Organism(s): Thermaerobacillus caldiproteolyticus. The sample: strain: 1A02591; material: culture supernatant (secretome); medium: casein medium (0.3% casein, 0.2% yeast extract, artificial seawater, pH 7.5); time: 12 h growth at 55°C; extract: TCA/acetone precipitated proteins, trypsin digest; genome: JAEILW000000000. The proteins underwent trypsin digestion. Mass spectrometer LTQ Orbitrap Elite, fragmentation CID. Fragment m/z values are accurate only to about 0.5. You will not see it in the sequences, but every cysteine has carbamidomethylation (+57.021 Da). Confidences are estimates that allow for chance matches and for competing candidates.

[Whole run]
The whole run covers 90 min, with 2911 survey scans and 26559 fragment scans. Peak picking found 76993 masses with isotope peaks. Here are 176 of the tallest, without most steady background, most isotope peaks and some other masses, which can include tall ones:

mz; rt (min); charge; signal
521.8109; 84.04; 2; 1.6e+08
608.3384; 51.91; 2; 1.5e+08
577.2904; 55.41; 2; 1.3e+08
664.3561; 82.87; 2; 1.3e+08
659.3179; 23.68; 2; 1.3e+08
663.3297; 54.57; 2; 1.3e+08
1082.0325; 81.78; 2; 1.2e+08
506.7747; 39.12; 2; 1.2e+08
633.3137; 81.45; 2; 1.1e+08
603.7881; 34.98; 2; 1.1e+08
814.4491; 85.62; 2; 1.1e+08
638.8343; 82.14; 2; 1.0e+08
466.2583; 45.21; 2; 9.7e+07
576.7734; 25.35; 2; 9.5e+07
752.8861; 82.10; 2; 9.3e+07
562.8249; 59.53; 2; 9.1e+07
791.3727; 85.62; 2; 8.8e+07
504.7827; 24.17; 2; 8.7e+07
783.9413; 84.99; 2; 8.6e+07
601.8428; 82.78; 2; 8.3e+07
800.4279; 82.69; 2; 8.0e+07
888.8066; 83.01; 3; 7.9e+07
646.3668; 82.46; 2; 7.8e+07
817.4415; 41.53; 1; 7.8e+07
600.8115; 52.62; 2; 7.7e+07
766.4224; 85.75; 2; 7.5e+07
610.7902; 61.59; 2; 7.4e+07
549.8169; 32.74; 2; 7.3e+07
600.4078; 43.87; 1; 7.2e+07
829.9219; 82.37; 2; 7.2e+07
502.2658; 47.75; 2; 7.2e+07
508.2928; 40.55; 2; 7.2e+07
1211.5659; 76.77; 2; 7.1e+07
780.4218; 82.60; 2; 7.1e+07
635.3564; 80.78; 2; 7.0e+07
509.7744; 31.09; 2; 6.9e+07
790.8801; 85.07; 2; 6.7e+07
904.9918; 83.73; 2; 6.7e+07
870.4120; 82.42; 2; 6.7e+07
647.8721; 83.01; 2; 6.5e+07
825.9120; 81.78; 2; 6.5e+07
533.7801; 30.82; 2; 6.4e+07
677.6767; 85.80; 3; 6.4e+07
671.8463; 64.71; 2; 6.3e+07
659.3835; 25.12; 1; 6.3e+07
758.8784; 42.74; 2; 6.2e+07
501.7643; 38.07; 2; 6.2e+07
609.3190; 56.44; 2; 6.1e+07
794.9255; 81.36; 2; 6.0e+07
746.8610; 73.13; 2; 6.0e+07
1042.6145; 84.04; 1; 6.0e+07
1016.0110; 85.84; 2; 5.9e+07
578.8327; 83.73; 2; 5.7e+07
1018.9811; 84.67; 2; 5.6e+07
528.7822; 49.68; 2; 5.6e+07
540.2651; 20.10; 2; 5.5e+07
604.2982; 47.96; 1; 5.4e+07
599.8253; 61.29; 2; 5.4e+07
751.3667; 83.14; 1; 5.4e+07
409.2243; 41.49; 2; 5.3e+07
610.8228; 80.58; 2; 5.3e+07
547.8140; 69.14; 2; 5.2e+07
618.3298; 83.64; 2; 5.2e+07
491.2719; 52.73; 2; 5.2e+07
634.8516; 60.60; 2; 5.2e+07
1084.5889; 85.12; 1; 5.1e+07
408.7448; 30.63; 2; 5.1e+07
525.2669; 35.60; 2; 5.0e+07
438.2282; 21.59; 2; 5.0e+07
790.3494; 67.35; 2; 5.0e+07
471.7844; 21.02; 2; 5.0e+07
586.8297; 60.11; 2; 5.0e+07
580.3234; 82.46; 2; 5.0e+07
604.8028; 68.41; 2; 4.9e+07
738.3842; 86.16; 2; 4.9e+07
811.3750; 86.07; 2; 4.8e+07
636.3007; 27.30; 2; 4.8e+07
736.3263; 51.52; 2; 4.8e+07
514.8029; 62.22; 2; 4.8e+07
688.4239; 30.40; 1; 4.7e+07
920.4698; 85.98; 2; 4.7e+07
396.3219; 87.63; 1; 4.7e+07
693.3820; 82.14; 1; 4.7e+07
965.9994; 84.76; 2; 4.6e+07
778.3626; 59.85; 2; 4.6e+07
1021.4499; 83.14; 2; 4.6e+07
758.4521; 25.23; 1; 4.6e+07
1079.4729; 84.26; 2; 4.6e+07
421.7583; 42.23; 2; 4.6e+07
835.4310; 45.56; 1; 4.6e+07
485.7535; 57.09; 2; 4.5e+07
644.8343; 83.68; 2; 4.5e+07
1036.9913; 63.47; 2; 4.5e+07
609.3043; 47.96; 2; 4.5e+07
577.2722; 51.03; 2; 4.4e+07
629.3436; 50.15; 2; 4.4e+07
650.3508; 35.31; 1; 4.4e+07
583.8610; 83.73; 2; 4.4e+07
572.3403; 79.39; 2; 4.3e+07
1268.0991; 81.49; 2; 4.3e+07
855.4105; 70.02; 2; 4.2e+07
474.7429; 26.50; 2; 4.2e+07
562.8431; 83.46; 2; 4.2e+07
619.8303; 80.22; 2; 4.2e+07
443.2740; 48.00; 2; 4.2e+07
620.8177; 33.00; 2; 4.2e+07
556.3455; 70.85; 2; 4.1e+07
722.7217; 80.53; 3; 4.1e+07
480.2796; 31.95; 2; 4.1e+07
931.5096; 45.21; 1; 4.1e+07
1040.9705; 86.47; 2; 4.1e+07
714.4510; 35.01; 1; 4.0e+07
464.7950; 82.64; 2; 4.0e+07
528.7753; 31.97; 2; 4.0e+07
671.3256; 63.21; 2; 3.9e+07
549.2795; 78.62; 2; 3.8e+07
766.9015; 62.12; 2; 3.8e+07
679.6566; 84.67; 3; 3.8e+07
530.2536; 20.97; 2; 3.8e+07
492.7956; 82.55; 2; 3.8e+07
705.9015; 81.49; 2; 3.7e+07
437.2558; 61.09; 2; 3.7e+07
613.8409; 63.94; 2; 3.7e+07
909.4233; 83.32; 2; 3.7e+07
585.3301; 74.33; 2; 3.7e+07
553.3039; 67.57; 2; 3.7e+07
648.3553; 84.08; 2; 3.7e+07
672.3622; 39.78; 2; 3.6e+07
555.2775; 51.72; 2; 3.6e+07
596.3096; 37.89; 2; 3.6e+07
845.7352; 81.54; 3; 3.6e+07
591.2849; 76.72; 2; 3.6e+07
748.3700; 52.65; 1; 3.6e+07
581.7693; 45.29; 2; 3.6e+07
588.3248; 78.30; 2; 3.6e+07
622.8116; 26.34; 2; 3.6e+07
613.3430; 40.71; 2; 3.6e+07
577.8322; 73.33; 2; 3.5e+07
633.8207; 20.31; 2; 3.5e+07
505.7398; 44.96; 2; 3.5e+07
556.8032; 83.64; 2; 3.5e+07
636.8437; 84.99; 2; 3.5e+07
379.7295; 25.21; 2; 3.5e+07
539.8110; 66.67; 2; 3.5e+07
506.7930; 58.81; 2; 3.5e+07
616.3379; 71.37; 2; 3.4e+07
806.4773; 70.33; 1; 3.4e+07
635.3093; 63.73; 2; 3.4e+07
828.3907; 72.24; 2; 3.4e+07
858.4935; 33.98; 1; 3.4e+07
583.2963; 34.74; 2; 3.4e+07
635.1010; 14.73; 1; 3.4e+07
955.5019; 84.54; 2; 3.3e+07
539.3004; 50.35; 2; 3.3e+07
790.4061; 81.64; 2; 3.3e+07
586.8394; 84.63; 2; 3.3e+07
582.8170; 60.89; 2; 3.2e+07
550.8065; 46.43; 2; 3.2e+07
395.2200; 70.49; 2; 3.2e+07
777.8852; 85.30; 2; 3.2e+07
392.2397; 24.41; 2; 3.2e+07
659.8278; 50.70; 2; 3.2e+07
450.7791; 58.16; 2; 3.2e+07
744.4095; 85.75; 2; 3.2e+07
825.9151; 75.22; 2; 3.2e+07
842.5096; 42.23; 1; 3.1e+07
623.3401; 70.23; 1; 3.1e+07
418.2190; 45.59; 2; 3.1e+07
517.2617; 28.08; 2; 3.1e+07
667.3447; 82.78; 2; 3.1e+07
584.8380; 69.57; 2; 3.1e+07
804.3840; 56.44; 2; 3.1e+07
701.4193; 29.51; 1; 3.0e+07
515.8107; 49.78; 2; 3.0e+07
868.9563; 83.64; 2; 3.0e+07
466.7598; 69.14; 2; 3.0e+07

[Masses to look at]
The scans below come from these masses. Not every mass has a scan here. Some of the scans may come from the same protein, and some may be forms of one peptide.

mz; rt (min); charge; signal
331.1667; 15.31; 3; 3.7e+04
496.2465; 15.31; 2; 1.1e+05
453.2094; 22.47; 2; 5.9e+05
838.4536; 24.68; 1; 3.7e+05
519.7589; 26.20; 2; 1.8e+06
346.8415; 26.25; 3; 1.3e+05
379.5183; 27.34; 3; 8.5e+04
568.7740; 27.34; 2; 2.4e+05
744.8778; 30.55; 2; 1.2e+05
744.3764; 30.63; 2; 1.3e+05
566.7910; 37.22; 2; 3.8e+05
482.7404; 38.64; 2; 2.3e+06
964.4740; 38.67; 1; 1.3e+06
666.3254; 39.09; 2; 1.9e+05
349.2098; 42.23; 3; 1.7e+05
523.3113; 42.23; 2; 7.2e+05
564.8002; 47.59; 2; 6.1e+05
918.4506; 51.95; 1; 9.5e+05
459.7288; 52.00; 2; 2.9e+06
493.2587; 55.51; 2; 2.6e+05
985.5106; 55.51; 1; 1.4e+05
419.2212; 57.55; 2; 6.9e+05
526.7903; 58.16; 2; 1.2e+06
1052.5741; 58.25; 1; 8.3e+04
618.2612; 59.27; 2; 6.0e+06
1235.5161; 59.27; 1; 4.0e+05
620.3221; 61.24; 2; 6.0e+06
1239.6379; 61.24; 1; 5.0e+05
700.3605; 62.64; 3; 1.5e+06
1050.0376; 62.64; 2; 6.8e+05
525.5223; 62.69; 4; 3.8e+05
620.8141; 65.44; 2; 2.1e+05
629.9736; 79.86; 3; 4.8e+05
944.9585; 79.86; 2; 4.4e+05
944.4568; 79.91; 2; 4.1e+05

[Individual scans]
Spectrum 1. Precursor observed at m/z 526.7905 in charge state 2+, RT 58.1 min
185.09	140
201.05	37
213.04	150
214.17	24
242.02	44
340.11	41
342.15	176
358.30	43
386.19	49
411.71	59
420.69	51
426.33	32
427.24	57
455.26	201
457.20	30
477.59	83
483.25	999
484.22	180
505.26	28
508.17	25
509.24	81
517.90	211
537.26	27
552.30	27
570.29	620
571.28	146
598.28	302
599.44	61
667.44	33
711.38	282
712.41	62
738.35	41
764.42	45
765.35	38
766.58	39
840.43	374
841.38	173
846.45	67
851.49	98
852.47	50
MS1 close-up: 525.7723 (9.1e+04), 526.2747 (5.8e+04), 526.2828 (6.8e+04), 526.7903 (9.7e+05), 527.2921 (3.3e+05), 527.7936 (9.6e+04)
Candidates:
  VLELDPPNR [99%]
Labelled peaks: y4 at 483.25 | b5 at 570.29 | y7 at 840.43 | y5 at 598.28 | y6 at 711.38 | precursor-H2O++ at 517.90 | b4 at 455.26 | y4 iso1 at 484.22 | b3 at 342.15 | y7 iso1 at 841.38 | b2 at 213.04 | b5 iso1 at 571.28 | a2 at 185.09 | y8++ at 477.59 | y6 iso1 at 712.41 | y5 iso1 at 599.44 | a4 at 427.24 | y7++ at 420.69 | y3 at 386.19 | b7 at 764.42 | b6 at 667.44 | b5-H2O at 552.30

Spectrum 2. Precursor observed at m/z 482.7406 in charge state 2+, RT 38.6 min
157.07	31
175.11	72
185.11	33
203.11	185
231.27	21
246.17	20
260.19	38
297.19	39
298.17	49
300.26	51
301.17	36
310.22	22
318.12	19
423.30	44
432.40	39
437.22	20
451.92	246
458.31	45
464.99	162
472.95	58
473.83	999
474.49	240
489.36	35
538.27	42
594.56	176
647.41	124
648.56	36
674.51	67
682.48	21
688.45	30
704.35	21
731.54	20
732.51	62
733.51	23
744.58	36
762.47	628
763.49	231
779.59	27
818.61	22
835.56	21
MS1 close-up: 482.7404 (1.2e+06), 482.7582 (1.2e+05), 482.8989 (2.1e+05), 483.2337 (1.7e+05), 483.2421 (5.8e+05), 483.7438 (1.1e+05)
Candidates:
  TTDGTGWVK [99%]
Labelled peaks: precursor-H2O++ at 473.83 | y7 at 762.47 | y7 iso1 at 763.49 | b2 at 203.11 | y6 at 647.41 | a2 at 175.11 | b3-H2O at 300.26 | b5-H2O at 458.31 | y6 iso1 at 648.56 | y4 at 489.36 | b2-H2O at 185.11 | y2 at 246.17 | b3 at 318.12

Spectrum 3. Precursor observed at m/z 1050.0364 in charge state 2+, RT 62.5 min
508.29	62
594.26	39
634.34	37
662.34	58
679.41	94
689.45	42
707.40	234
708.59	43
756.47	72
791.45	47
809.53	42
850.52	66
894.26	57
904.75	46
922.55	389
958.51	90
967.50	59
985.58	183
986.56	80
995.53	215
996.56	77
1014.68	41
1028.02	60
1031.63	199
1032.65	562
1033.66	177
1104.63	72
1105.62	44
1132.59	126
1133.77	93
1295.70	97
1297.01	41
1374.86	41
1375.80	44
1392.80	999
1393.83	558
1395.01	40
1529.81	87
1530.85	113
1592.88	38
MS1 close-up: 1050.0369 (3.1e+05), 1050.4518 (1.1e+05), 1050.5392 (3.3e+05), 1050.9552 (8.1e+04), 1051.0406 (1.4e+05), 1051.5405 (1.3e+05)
Candidates:
  AIGASGLHPYHGTVTESFVR [90%]
Labelled peaks: y12 at 1392.80 | y12 iso1 at 1393.83 | b8 at 707.40 | y9 at 995.53 | y10 at 1132.59 | y11 at 1295.70 | a8 at 679.41 | y10 iso1 at 1133.77 | y13 at 1529.81 | y9 iso1 at 996.56 | y13-H2O++ at 756.47 | b11 at 1104.63 | y15++ at 850.52 | y4 at 508.29 | b10 at 967.50 | y16++ at 894.26 | y12-NH3 at 1375.80 | b11 iso1 at 1105.62 | b8 iso1 at 708.59 | b8-H2O at 689.45 | y19++ at 1014.68

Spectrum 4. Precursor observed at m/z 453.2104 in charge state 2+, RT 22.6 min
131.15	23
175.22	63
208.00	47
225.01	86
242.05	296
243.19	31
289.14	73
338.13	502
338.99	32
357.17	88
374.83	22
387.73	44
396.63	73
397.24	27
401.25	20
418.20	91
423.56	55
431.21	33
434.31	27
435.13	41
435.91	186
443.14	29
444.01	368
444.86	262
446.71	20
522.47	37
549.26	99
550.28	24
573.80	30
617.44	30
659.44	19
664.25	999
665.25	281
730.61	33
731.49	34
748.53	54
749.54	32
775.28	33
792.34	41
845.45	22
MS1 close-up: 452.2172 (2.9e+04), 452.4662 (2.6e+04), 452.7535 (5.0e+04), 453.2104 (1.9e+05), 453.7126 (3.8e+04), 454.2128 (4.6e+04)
Candidates:
  LQDMENR [99%]
Labelled peaks: y5 at 664.25 | precursor-H2O++ at 444.01 | b2 at 242.05 | y5 iso1 at 665.25 | y4 at 549.26 | y3 at 418.20 | b3 at 357.17 | b2-NH3 at 225.01 | y2 at 289.14 | y6++ at 396.63 | y1 at 175.22 | y6 at 792.34 | y6-NH3 at 775.28 | y4 iso1 at 550.28 | y3-NH3 at 401.25

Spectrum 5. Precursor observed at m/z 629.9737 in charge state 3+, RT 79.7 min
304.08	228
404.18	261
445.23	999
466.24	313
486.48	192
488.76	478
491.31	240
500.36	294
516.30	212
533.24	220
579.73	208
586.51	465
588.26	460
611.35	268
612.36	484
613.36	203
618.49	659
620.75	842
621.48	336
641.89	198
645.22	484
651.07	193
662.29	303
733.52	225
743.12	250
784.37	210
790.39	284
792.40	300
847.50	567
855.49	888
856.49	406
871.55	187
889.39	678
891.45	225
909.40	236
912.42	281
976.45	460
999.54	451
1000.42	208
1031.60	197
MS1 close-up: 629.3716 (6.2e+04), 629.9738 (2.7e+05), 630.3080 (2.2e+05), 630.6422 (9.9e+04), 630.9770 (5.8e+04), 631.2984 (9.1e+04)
Candidates:
  VGHEFTLQSPFGPSPCK [99%]
Labelled peaks: y8++ at 445.23 | y8 at 889.39 | y6 at 645.22 | y9++ at 488.76 | y9 at 976.45 | y5 at 588.26 | b9 at 999.54 | y7 at 792.40 | b9++ at 500.36 | b8 at 912.42 | y3 at 404.18 | b14++ at 743.12 | y4 at 491.31 | y13++ at 733.52 | b7 at 784.37 | b9 iso1 at 1000.42 | b12-H2O++ at 641.89 | b12++ or y12-H2O++ at 651.07 | b16++ at 871.55

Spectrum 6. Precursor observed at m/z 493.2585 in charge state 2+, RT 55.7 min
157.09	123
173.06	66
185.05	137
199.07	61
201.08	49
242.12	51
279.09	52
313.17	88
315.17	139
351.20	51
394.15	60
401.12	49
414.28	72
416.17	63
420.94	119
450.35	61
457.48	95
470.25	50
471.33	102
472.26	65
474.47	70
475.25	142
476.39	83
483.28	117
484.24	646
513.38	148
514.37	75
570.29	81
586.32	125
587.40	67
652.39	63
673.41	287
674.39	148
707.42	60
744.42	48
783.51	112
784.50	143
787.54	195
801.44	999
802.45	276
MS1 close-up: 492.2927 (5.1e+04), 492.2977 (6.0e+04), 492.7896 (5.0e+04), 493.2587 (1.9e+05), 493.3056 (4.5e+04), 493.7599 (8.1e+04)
Compared with scan 3, this peptide measures about 1113.56 Da lighter. Shared peaks include scan 3's b8. Moved by the same mass: scan 3's y12 to 279.09 (y2 here), y13 to 416.17 (y3 here).
Candidates:
  AIGASGLHPY [99%]
Labelled peaks: y8 at 801.44 | precursor-H2O++ at 484.24 | y6 at 673.41 | y8 iso1 at 802.45 | y6 iso1 at 674.39 | b2 at 185.05 | y5 at 586.32 | a2 at 157.09 | b6 or y9++ at 457.48 | b4 at 313.17 | b7 at 570.29 | y3 at 416.17 | b8 at 707.42 | y2 at 279.09 | b3 at 242.12 | y8++ at 401.12 | y7 at 744.42

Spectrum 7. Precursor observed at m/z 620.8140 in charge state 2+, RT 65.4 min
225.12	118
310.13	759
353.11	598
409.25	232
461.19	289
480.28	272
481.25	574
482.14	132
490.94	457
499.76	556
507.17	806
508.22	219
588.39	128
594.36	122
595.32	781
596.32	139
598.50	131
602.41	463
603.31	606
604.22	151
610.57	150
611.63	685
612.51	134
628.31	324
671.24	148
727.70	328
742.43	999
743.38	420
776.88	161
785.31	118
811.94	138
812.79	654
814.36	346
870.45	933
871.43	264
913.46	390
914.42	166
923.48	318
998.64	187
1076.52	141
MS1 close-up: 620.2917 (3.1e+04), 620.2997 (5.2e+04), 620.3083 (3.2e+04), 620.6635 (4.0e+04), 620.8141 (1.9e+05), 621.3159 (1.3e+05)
Candidates:
  ELQQFN[Deamidated]AVYK [99%]
Labelled peaks: y6 at 742.43 | y7 at 870.45 | y5 at 595.32 | y2 at 310.13 | precursor-H2O++ at 611.63 | b3-H2O at 353.11 | b4-H2O at 481.25 | y8++ at 499.76 | y6 iso1 at 743.38 | b8-H2O at 913.46 | b7-H2O at 814.36 | b5-H2O at 628.31 | y4 at 480.28 | y7 iso1 at 871.43 | y3 at 409.25 | y8 at 998.64 | b9-H2O at 1076.52 | y5 iso1 at 596.32 | b2-H2O at 225.12

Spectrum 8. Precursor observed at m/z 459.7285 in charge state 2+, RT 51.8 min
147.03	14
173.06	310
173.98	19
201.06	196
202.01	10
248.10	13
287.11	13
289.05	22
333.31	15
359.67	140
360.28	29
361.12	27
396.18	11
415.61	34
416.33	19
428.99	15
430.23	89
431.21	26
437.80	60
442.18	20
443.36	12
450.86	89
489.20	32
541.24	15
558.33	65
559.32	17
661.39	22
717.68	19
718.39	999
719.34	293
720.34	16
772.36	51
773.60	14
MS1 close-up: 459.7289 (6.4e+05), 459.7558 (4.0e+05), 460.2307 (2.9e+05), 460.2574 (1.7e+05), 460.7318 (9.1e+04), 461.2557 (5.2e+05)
Candidates:
  SLCQPWK [99%]
Labelled peaks: y5 at 718.39 | a2 at 173.06 | y5 iso1 at 719.34 | b2 at 201.06 | y5++ at 359.67 | y3 at 430.23 | precursor-H2O++ at 450.86 | y4 at 558.33 | b6 at 772.36 | b4 at 489.20 | b3 at 361.12 | y3 iso1 at 431.21 | y4 iso1 at 559.32

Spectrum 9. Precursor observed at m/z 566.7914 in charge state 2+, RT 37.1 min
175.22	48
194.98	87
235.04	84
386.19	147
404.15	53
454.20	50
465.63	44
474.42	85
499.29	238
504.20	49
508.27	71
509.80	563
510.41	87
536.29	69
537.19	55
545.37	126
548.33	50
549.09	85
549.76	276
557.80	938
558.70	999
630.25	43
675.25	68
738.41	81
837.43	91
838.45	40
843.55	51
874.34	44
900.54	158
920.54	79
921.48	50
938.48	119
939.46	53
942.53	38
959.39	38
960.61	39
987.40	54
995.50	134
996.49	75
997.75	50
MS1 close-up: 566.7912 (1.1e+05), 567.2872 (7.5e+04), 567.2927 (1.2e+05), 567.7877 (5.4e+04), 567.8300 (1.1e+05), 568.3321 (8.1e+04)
Candidates:
  HGTVTESFVR [99%]
Labelled peaks: precursor-NH3++ at 558.70 | precursor-H2O++ at 557.80 | y9 at 995.50 | y8 at 938.48 | y7 at 837.43 | b2 at 194.98 | y6 at 738.41 | y8-H2O at 920.54 | y9 iso1 at 996.49 | y4 at 508.27 | y3-NH3 at 404.15 | y8 iso1 at 939.46 | y1 at 175.22 | y7 iso1 at 838.45

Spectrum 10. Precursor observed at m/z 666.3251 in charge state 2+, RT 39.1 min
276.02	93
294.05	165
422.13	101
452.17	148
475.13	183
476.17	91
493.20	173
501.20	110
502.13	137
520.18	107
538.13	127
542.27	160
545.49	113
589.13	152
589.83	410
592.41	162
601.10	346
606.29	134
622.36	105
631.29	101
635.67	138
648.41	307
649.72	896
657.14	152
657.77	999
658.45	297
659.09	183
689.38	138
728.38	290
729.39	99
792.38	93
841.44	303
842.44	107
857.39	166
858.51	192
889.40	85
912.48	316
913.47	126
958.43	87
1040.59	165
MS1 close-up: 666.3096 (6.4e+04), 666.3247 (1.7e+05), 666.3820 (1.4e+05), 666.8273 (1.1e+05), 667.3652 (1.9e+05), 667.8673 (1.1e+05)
Candidates:
  NEQEKEVTNQL [55%]
Labelled peaks: b10++ at 601.10 | y4 at 475.13 | b7 at 857.39 | precursor-H2O++ at 657.14 | b4 at 501.20 | b8 at 958.43

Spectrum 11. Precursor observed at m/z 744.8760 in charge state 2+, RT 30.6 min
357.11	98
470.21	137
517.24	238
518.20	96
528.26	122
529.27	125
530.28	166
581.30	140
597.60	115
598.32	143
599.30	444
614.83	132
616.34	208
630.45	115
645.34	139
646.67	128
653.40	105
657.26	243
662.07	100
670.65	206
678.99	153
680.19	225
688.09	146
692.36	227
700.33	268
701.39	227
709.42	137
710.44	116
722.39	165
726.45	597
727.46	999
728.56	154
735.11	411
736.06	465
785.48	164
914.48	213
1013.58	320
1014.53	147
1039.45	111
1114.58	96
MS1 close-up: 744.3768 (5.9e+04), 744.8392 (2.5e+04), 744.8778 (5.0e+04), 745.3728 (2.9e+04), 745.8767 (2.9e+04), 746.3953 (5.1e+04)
Candidates:
  RNEQEKEVTNQL as its M+1 isotope [99%]
Labelled peaks: precursor-H2O++ at 735.11 | b8 at 1013.58 | b5 at 657.26 | b7 at 914.48 | b6 at 785.48 | b8 iso1 at 1014.53 | b4 at 528.26 | b9 at 1114.58

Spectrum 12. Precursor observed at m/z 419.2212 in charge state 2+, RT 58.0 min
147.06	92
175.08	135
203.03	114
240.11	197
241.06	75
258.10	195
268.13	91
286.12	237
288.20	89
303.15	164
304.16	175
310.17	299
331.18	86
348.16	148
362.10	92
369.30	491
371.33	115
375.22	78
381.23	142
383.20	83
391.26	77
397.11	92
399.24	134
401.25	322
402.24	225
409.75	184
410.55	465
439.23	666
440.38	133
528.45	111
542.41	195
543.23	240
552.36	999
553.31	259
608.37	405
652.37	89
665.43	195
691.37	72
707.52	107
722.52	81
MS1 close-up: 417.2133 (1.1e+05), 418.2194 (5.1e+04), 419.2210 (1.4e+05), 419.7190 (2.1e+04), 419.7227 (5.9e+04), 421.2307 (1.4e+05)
Candidates:
  N[Deamidated]GLIEYK [98%]
Labelled peaks: y4 at 552.36 | y3 at 439.23 | precursor-H2O++ at 410.55 | y2 at 310.17 | y4 iso1 at 553.31 | b3 at 286.12 | a3 at 258.10 | y5 at 665.43 | b4-H2O at 381.23 | b4 at 399.24 | y3 iso1 at 440.38 | y1 at 147.06 | b3-H2O at 268.13 | y6 at 722.52 | b6 at 691.37

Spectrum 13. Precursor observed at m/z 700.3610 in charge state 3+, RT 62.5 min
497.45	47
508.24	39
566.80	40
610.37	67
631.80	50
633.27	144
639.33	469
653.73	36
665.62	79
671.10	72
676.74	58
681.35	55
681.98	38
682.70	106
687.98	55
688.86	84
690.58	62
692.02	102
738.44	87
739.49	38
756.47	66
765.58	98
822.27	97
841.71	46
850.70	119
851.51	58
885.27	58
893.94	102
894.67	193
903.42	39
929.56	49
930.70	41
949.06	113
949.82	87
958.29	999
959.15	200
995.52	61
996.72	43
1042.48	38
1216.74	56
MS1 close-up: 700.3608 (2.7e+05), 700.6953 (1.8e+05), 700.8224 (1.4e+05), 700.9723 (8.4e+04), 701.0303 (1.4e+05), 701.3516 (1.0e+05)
The same neutral mass as scan 3, in a different charge state and at about the same time. Recurring here: that scan's y4, y9, y15++ and y16++.
Candidates:
  AIGASGLHPYHGTVTESFVR [99%]
Labelled peaks: y18++ at 958.29 | y18+++ at 639.33 | y15++ at 850.70 | y18-H2O++ at 949.06 | y16++ at 893.94 | y13++ at 765.58 | y14++ at 822.27 | y6 at 738.44 | y9 at 995.52 | b14++ at 681.35 | b13++ at 631.80 | y17++ at 929.56 | y10++ at 566.80 | y4 at 508.24 | y6 iso1 at 739.49

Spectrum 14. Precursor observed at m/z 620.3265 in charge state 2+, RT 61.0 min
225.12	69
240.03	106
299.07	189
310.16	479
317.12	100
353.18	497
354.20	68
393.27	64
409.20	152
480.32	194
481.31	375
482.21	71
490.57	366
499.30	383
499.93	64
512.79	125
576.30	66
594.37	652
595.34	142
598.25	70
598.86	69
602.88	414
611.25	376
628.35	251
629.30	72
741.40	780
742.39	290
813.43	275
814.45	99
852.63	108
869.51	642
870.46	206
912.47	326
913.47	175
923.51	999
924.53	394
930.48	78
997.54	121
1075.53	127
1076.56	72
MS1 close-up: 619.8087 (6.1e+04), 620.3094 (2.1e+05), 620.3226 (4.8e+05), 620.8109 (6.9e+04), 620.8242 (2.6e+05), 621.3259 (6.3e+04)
Relative to scan 7, the neutral mass is about 0.97 Da lighter. Shared peaks include scan 7's y2, y3 and y4.
Candidates:
  ELQQFNAVYK [90%]
Labelled peaks: y6 at 741.40 | y5 at 594.37 | y7 at 869.51 | b3-H2O at 353.18 | y2 at 310.16 | b4 at 499.30 | precursor-H2O++ at 611.25 | b4-H2O at 481.31 | b8-H2O at 912.47 | b7-H2O at 813.43 | b5-H2O at 628.35 | y7 iso1 at 870.46 | y4 at 480.32 | y3 at 409.20 | y5 iso1 at 595.34 | b9-H2O at 1075.53 | y8 at 997.54 | b8 at 930.48 | b2-H2O at 225.12 | y5-H2O at 576.30

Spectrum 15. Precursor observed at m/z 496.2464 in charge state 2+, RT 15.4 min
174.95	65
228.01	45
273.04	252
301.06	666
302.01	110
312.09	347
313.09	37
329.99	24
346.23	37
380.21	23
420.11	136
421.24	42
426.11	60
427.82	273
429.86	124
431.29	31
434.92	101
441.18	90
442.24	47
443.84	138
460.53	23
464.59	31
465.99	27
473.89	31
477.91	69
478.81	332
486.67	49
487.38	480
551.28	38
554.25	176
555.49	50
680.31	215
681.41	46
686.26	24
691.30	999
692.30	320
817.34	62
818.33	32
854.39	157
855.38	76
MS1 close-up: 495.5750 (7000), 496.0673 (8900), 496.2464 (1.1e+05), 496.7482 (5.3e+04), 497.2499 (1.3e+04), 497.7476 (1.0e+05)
Candidates:
  HYHLEHR [99%]
Labelled peaks: y5 at 691.30 | b2 at 301.06 | precursor-H2O++ at 487.38 | y2 at 312.09 | y5 iso1 at 692.30 | y6++ at 427.82 | a2 at 273.04 | b5 at 680.31 | y4 at 554.25 | y6 at 854.39 | b3-H2O at 420.11 | y3 at 441.18 | y6 iso1 at 855.38 | y1 at 174.95 | b6 at 817.34 | b5 iso1 at 681.41 | b3-H2O iso1 at 421.24 | b4 at 551.28 | y5++ at 346.23 | b6 iso1 at 818.33

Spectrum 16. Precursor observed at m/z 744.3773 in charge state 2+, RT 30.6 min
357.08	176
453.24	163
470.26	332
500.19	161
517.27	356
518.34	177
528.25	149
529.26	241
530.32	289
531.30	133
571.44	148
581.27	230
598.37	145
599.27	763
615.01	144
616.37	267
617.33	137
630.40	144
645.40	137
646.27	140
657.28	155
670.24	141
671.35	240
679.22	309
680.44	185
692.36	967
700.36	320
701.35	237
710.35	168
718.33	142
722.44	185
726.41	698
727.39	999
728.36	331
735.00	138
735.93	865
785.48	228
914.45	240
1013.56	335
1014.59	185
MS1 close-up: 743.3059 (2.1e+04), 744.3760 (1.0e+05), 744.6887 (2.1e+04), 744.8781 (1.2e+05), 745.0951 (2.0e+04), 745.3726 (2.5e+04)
Candidates:
  RNEQEKEVTNQL [99%]
Labelled peaks: b8 at 1013.56 | b11++ at 679.22 | b7 at 914.45 | b6 at 785.48 | b8 iso1 at 1014.59 | a4 at 500.19 | b5 at 657.28 | b4 at 528.25 | b10++ at 615.01

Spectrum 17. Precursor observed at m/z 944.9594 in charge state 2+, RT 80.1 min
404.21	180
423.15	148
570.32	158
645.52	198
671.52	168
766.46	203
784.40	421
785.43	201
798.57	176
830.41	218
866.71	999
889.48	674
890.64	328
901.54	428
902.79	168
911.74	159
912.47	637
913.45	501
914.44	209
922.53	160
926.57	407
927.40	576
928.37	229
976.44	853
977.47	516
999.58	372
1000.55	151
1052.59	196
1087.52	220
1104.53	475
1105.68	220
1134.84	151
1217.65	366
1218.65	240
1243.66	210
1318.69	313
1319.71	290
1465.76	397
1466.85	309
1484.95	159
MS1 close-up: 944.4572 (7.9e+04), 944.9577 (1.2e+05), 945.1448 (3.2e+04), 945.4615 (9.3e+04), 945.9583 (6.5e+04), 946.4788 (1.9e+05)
Candidates:
  VGHEFTLQSPFGPSPCK as its M+1 isotope [99%]
Labelled peaks: y15++ at 866.71 | y9 at 976.44 | y8 at 889.48 | b8 at 912.47 | y9 iso1 at 977.47 | y10 at 1104.53 | b7 at 784.40 | y13 at 1465.76 | b9 at 999.58 | y11 at 1217.65 | y8 iso1 at 890.64 | y12 at 1318.69 | y13 iso1 at 1466.85 | y12 iso1 at 1319.71 | y11 iso1 at 1218.65 | y10-NH3 at 1087.52 | y10 iso1 at 1105.68 | b11 at 1243.66 | b7-H2O at 766.46 | b7 iso1 at 785.43 | y6 at 645.52 | y3 at 404.21 | b6 at 671.52 | b5 at 570.32 | b9 iso1 at 1000.55 | b4 at 423.15

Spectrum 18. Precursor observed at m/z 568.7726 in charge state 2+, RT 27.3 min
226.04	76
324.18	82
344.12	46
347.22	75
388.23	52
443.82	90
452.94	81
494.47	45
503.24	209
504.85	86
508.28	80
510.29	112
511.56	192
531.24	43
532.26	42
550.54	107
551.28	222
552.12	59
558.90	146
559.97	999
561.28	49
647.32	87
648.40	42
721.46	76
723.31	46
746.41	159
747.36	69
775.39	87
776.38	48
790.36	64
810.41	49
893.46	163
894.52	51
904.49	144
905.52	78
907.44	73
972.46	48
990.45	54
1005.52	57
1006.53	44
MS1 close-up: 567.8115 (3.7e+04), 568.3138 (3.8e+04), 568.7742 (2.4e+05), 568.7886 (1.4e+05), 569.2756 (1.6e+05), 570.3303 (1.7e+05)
Candidates:
  MTEQHYSIK [98%]
Labelled peaks: precursor-H2O++ at 559.97 | y8++ at 503.24 | y7 at 904.49 | y4 at 510.29 | y7-H2O++ at 443.82 | y5 at 647.32 | y6 at 775.39 | y5++ at 324.18 | y7++ at 452.94 | y7 iso1 at 905.52 | y3 at 347.22 | b6 at 790.36 | y8 at 1005.52 | b8 at 990.45 | y6++ at 388.23 | y6 iso1 at 776.38 | b8-H2O at 972.46 | b3-H2O at 344.12 | y8 iso1 at 1006.53 | y5 iso1 at 648.40

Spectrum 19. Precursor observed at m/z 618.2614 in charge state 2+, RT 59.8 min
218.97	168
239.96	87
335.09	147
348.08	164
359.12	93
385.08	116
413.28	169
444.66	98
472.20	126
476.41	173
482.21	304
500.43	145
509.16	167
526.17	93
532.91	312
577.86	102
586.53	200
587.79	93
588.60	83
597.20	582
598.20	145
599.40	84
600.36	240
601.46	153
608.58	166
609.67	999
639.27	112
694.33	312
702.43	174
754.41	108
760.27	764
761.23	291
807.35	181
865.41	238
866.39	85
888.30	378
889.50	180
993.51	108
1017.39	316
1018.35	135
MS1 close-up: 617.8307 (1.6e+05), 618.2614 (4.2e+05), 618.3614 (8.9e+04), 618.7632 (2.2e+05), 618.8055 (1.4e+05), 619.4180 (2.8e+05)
Candidates:
  FAEQYDFCR [99%]
Labelled peaks: precursor-H2O++ at 609.67 | y5 at 760.27 | y4 at 597.20 | y6 at 888.30 | y7 at 1017.39 | y3 at 482.21 | y5 iso1 at 761.23 | y6 iso1 at 889.50 | b2 at 218.97 | y7++ at 509.16 | b3 at 348.08 | y2 at 335.09 | y4 iso1 at 598.20 | y7 iso1 at 1018.35 | b5 at 639.27 | y6++ at 444.66

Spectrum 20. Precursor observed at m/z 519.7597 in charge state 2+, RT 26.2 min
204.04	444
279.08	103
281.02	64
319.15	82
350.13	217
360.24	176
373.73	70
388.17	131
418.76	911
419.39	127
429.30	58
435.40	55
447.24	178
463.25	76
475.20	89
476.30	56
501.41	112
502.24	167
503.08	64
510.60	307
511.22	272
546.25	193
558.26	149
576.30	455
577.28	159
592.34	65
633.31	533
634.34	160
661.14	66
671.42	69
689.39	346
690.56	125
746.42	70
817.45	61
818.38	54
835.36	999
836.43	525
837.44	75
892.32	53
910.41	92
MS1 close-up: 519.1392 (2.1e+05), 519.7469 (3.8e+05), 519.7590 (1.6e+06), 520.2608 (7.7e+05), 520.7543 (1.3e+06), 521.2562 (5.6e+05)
Candidates:
  SDFIEKDGK [99%]
Labelled peaks: b7 at 835.36 | y7++ at 418.76 | y7 at 836.43 | y5 at 576.30 | y2 at 204.04 | y6 at 689.39 | precursor-H2O++ at 510.60 | b3 at 350.13 | y4 at 447.24 | y5 iso1 at 577.28 | y5-H2O at 558.26 | y6 iso1 at 690.56 | y3 at 319.15 | b4 at 463.25 | y7 iso1 at 837.44 | y6-H2O at 671.42 | b5 at 592.34 | b7-H2O at 817.45 | y4-H2O at 429.30 | b8 at 892.32

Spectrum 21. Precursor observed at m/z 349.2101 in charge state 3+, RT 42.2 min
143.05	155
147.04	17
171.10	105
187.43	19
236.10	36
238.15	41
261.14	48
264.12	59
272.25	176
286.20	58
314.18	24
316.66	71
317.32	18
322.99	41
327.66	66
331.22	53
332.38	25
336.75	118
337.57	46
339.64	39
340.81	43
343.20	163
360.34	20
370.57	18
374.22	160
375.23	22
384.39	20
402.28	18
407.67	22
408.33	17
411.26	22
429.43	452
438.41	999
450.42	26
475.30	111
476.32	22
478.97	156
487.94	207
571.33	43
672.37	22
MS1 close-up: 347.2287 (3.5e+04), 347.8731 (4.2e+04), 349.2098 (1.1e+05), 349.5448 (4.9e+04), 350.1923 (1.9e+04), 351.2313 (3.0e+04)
Candidates:
  AVRPFTINK [99%]
Labelled peaks: y7++ at 438.41 | y7-H2O++ at 429.43 | y8++ at 487.94 | precursor-H2O+++ at 343.20 | y3 at 374.22 | y8-H2O++ at 478.97 | a2 at 143.05 | b6++ at 336.75 | y4 at 475.30 | b2 at 171.10 | b5++ at 286.20 | y2 at 261.14 | b5 at 571.33 | y4++ at 238.15 | b8++ at 450.42 | y3 iso1 at 375.23 | y4 iso1 at 476.32 | b6 at 672.37 | y6++ at 360.34

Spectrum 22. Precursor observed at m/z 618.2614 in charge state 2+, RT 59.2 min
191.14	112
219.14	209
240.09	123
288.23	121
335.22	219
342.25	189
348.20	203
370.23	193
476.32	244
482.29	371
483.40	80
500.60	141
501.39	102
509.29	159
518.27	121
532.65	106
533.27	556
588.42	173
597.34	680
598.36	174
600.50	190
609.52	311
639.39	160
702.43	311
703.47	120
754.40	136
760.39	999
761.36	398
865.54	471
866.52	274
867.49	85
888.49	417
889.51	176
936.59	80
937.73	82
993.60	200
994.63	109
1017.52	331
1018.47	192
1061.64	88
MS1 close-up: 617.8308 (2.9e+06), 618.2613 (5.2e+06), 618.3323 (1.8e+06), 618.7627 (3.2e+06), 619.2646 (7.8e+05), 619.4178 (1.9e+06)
The same precursor as scan 19. The peaks in common include scan 19's b5, y2, y3, y4, y5, y6, y7 and y7++.
Candidates:
  FAEQYDFCR [99%]
Labelled peaks: y5 at 760.39 | y4 at 597.34 | y6 at 888.49 | y5 iso1 at 761.36 | y3 at 482.29 | y7 at 1017.52 | precursor-H2O++ at 609.52 | b4 at 476.32 | y2 at 335.22 | b2 at 219.14 | b3 at 348.20 | y7 iso1 at 1018.47 | y6 iso1 at 889.51 | y4 iso1 at 598.36 | b5 at 639.39 | y7++ at 509.29 | b6 at 754.40 | a2 at 191.14 | b8 at 1061.64 | y3 iso1 at 483.40

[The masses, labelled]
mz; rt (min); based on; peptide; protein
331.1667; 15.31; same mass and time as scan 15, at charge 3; HYHLEHR; Glycerophosphoryl diester phosphodiesterase (A0A7V9Z3I4)
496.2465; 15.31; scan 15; HYHLEHR; Glycerophosphoryl diester phosphodiesterase (A0A7V9Z3I4)
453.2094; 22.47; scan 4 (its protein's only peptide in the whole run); LQDMENR; grpE (rests on one peptide)
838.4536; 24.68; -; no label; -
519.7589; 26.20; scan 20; SDFIEKDGK; MarR family protease production transcriptional regulator HPr (A0A7V9Z6E7)
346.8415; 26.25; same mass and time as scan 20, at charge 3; SDFIEKDGK; MarR family protease production transcriptional regulator HPr (A0A7V9Z6E7)
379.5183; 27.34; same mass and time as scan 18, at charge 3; MTEQHYSIK; MarR family protease production transcriptional regulator HPr (A0A7V9Z6E7)
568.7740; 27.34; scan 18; MTEQHYSIK; MarR family protease production transcriptional regulator HPr (A0A7V9Z6E7)
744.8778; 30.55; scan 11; RNEQEKEVTNQL as its M+1 isotope; MarR family protease production transcriptional regulator HPr (A0A7V9Z6E7)
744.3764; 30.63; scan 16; RNEQEKEVTNQL; MarR family protease production transcriptional regulator HPr (A0A7V9Z6E7)
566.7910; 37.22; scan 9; HGTVTESFVR; Glycerophosphoryl diester phosphodiesterase (A0A7V9Z3I4)
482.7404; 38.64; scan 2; TTDGTGWVK; Glycerophosphoryl diester phosphodiesterase (A0A7V9Z3I4)
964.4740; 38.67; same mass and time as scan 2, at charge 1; TTDGTGWVK; Glycerophosphoryl diester phosphodiesterase (A0A7V9Z3I4)
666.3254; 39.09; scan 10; NEQEKEVTNQL (uncertain); MarR family protease production transcriptional regulator HPr (A0A7V9Z6E7), if the peptide is right
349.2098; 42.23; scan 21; AVRPFTINK; Glycerophosphoryl diester phosphodiesterase (A0A7V9Z3I4)
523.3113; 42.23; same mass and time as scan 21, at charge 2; AVRPFTINK; Glycerophosphoryl diester phosphodiesterase (A0A7V9Z3I4)
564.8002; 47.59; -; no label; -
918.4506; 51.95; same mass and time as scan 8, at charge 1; SLCQPWK; Glycerophosphoryl diester phosphodiesterase (A0A7V9Z3I4)
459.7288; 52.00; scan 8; SLCQPWK; Glycerophosphoryl diester phosphodiesterase (A0A7V9Z3I4)
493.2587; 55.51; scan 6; AIGASGLHPY; Glycerophosphoryl diester phosphodiesterase (A0A7V9Z3I4)
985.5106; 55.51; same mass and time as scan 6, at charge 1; AIGASGLHPY; Glycerophosphoryl diester phosphodiesterase (A0A7V9Z3I4)
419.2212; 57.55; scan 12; N[Deamidated]GLIEYK; Glycerophosphoryl diester phosphodiesterase (A0A7V9Z3I4)
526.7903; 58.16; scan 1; VLELDPPNR; Uncharacterized protein YndB with AHSA1/START domain (A0A7V9Z7L9)
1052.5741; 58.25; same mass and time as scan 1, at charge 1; VLELDPPNR; Uncharacterized protein YndB with AHSA1/START domain (A0A7V9Z7L9)
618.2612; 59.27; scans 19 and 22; FAEQYDFCR; Glycerophosphoryl diester phosphodiesterase (A0A7V9Z3I4)
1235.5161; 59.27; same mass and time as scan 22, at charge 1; FAEQYDFCR; Glycerophosphoryl diester phosphodiesterase (A0A7V9Z3I4)
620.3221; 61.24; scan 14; ELQQFNAVYK; Glycerophosphoryl diester phosphodiesterase (A0A7V9Z3I4)
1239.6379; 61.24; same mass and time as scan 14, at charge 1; ELQQFNAVYK; Glycerophosphoryl diester phosphodiesterase (A0A7V9Z3I4)
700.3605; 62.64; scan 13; AIGASGLHPYHGTVTESFVR; Glycerophosphoryl diester phosphodiesterase (A0A7V9Z3I4)
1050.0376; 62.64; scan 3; AIGASGLHPYHGTVTESFVR; Glycerophosphoryl diester phosphodiesterase (A0A7V9Z3I4)
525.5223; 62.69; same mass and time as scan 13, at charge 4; AIGASGLHPYHGTVTESFVR; Glycerophosphoryl diester phosphodiesterase (A0A7V9Z3I4)
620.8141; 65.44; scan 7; ELQQFN[Deamidated]AVYK; Glycerophosphoryl diester phosphodiesterase (A0A7V9Z3I4)
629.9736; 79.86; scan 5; VGHEFTLQSPFGPSPCK; Uncharacterized protein YndB with AHSA1/START domain (A0A7V9Z7L9)
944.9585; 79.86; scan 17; VGHEFTLQSPFGPSPCK as its M+1 isotope; Uncharacterized protein YndB with AHSA1/START domain (A0A7V9Z7L9)
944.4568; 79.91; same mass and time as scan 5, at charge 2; VGHEFTLQSPFGPSPCK; Uncharacterized protein YndB with AHSA1/START domain (A0A7V9Z7L9)

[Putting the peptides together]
- Scans 1, 5 and 17: 2 peptides of Uncharacterized protein YndB with AHSA1/START domain (HNR31_002327, A0A7V9Z7L9, Thermaerobacillus caldiproteolyticus). These scans cover residues 48-73 of its 144 residues.
- Scans 2, 3, 6, 7, 8, 9, 12, 13, 14, 15, 19, 21 and 22: 10 peptides of Glycerophosphoryl diester phosphodiesterase (HNR31_000144, A0A7V9Z3I4, Thermaerobacillus caldiproteolyticus). These scans cover residues 56-64, 70-88, 112-118, 130-136, 166-172, 176-195 and 203-211 of its 244 residues.
- Scans 11, 16, 18 and 20: 3 peptides of MarR family protease production transcriptional regulator HPr (HNR31_001571, A0A7V9Z6E7, Thermaerobacillus caldiproteolyticus). These scans cover residues 7-15, 177-185 and 189-200 of its 200 residues. Scan 10 may belong here too.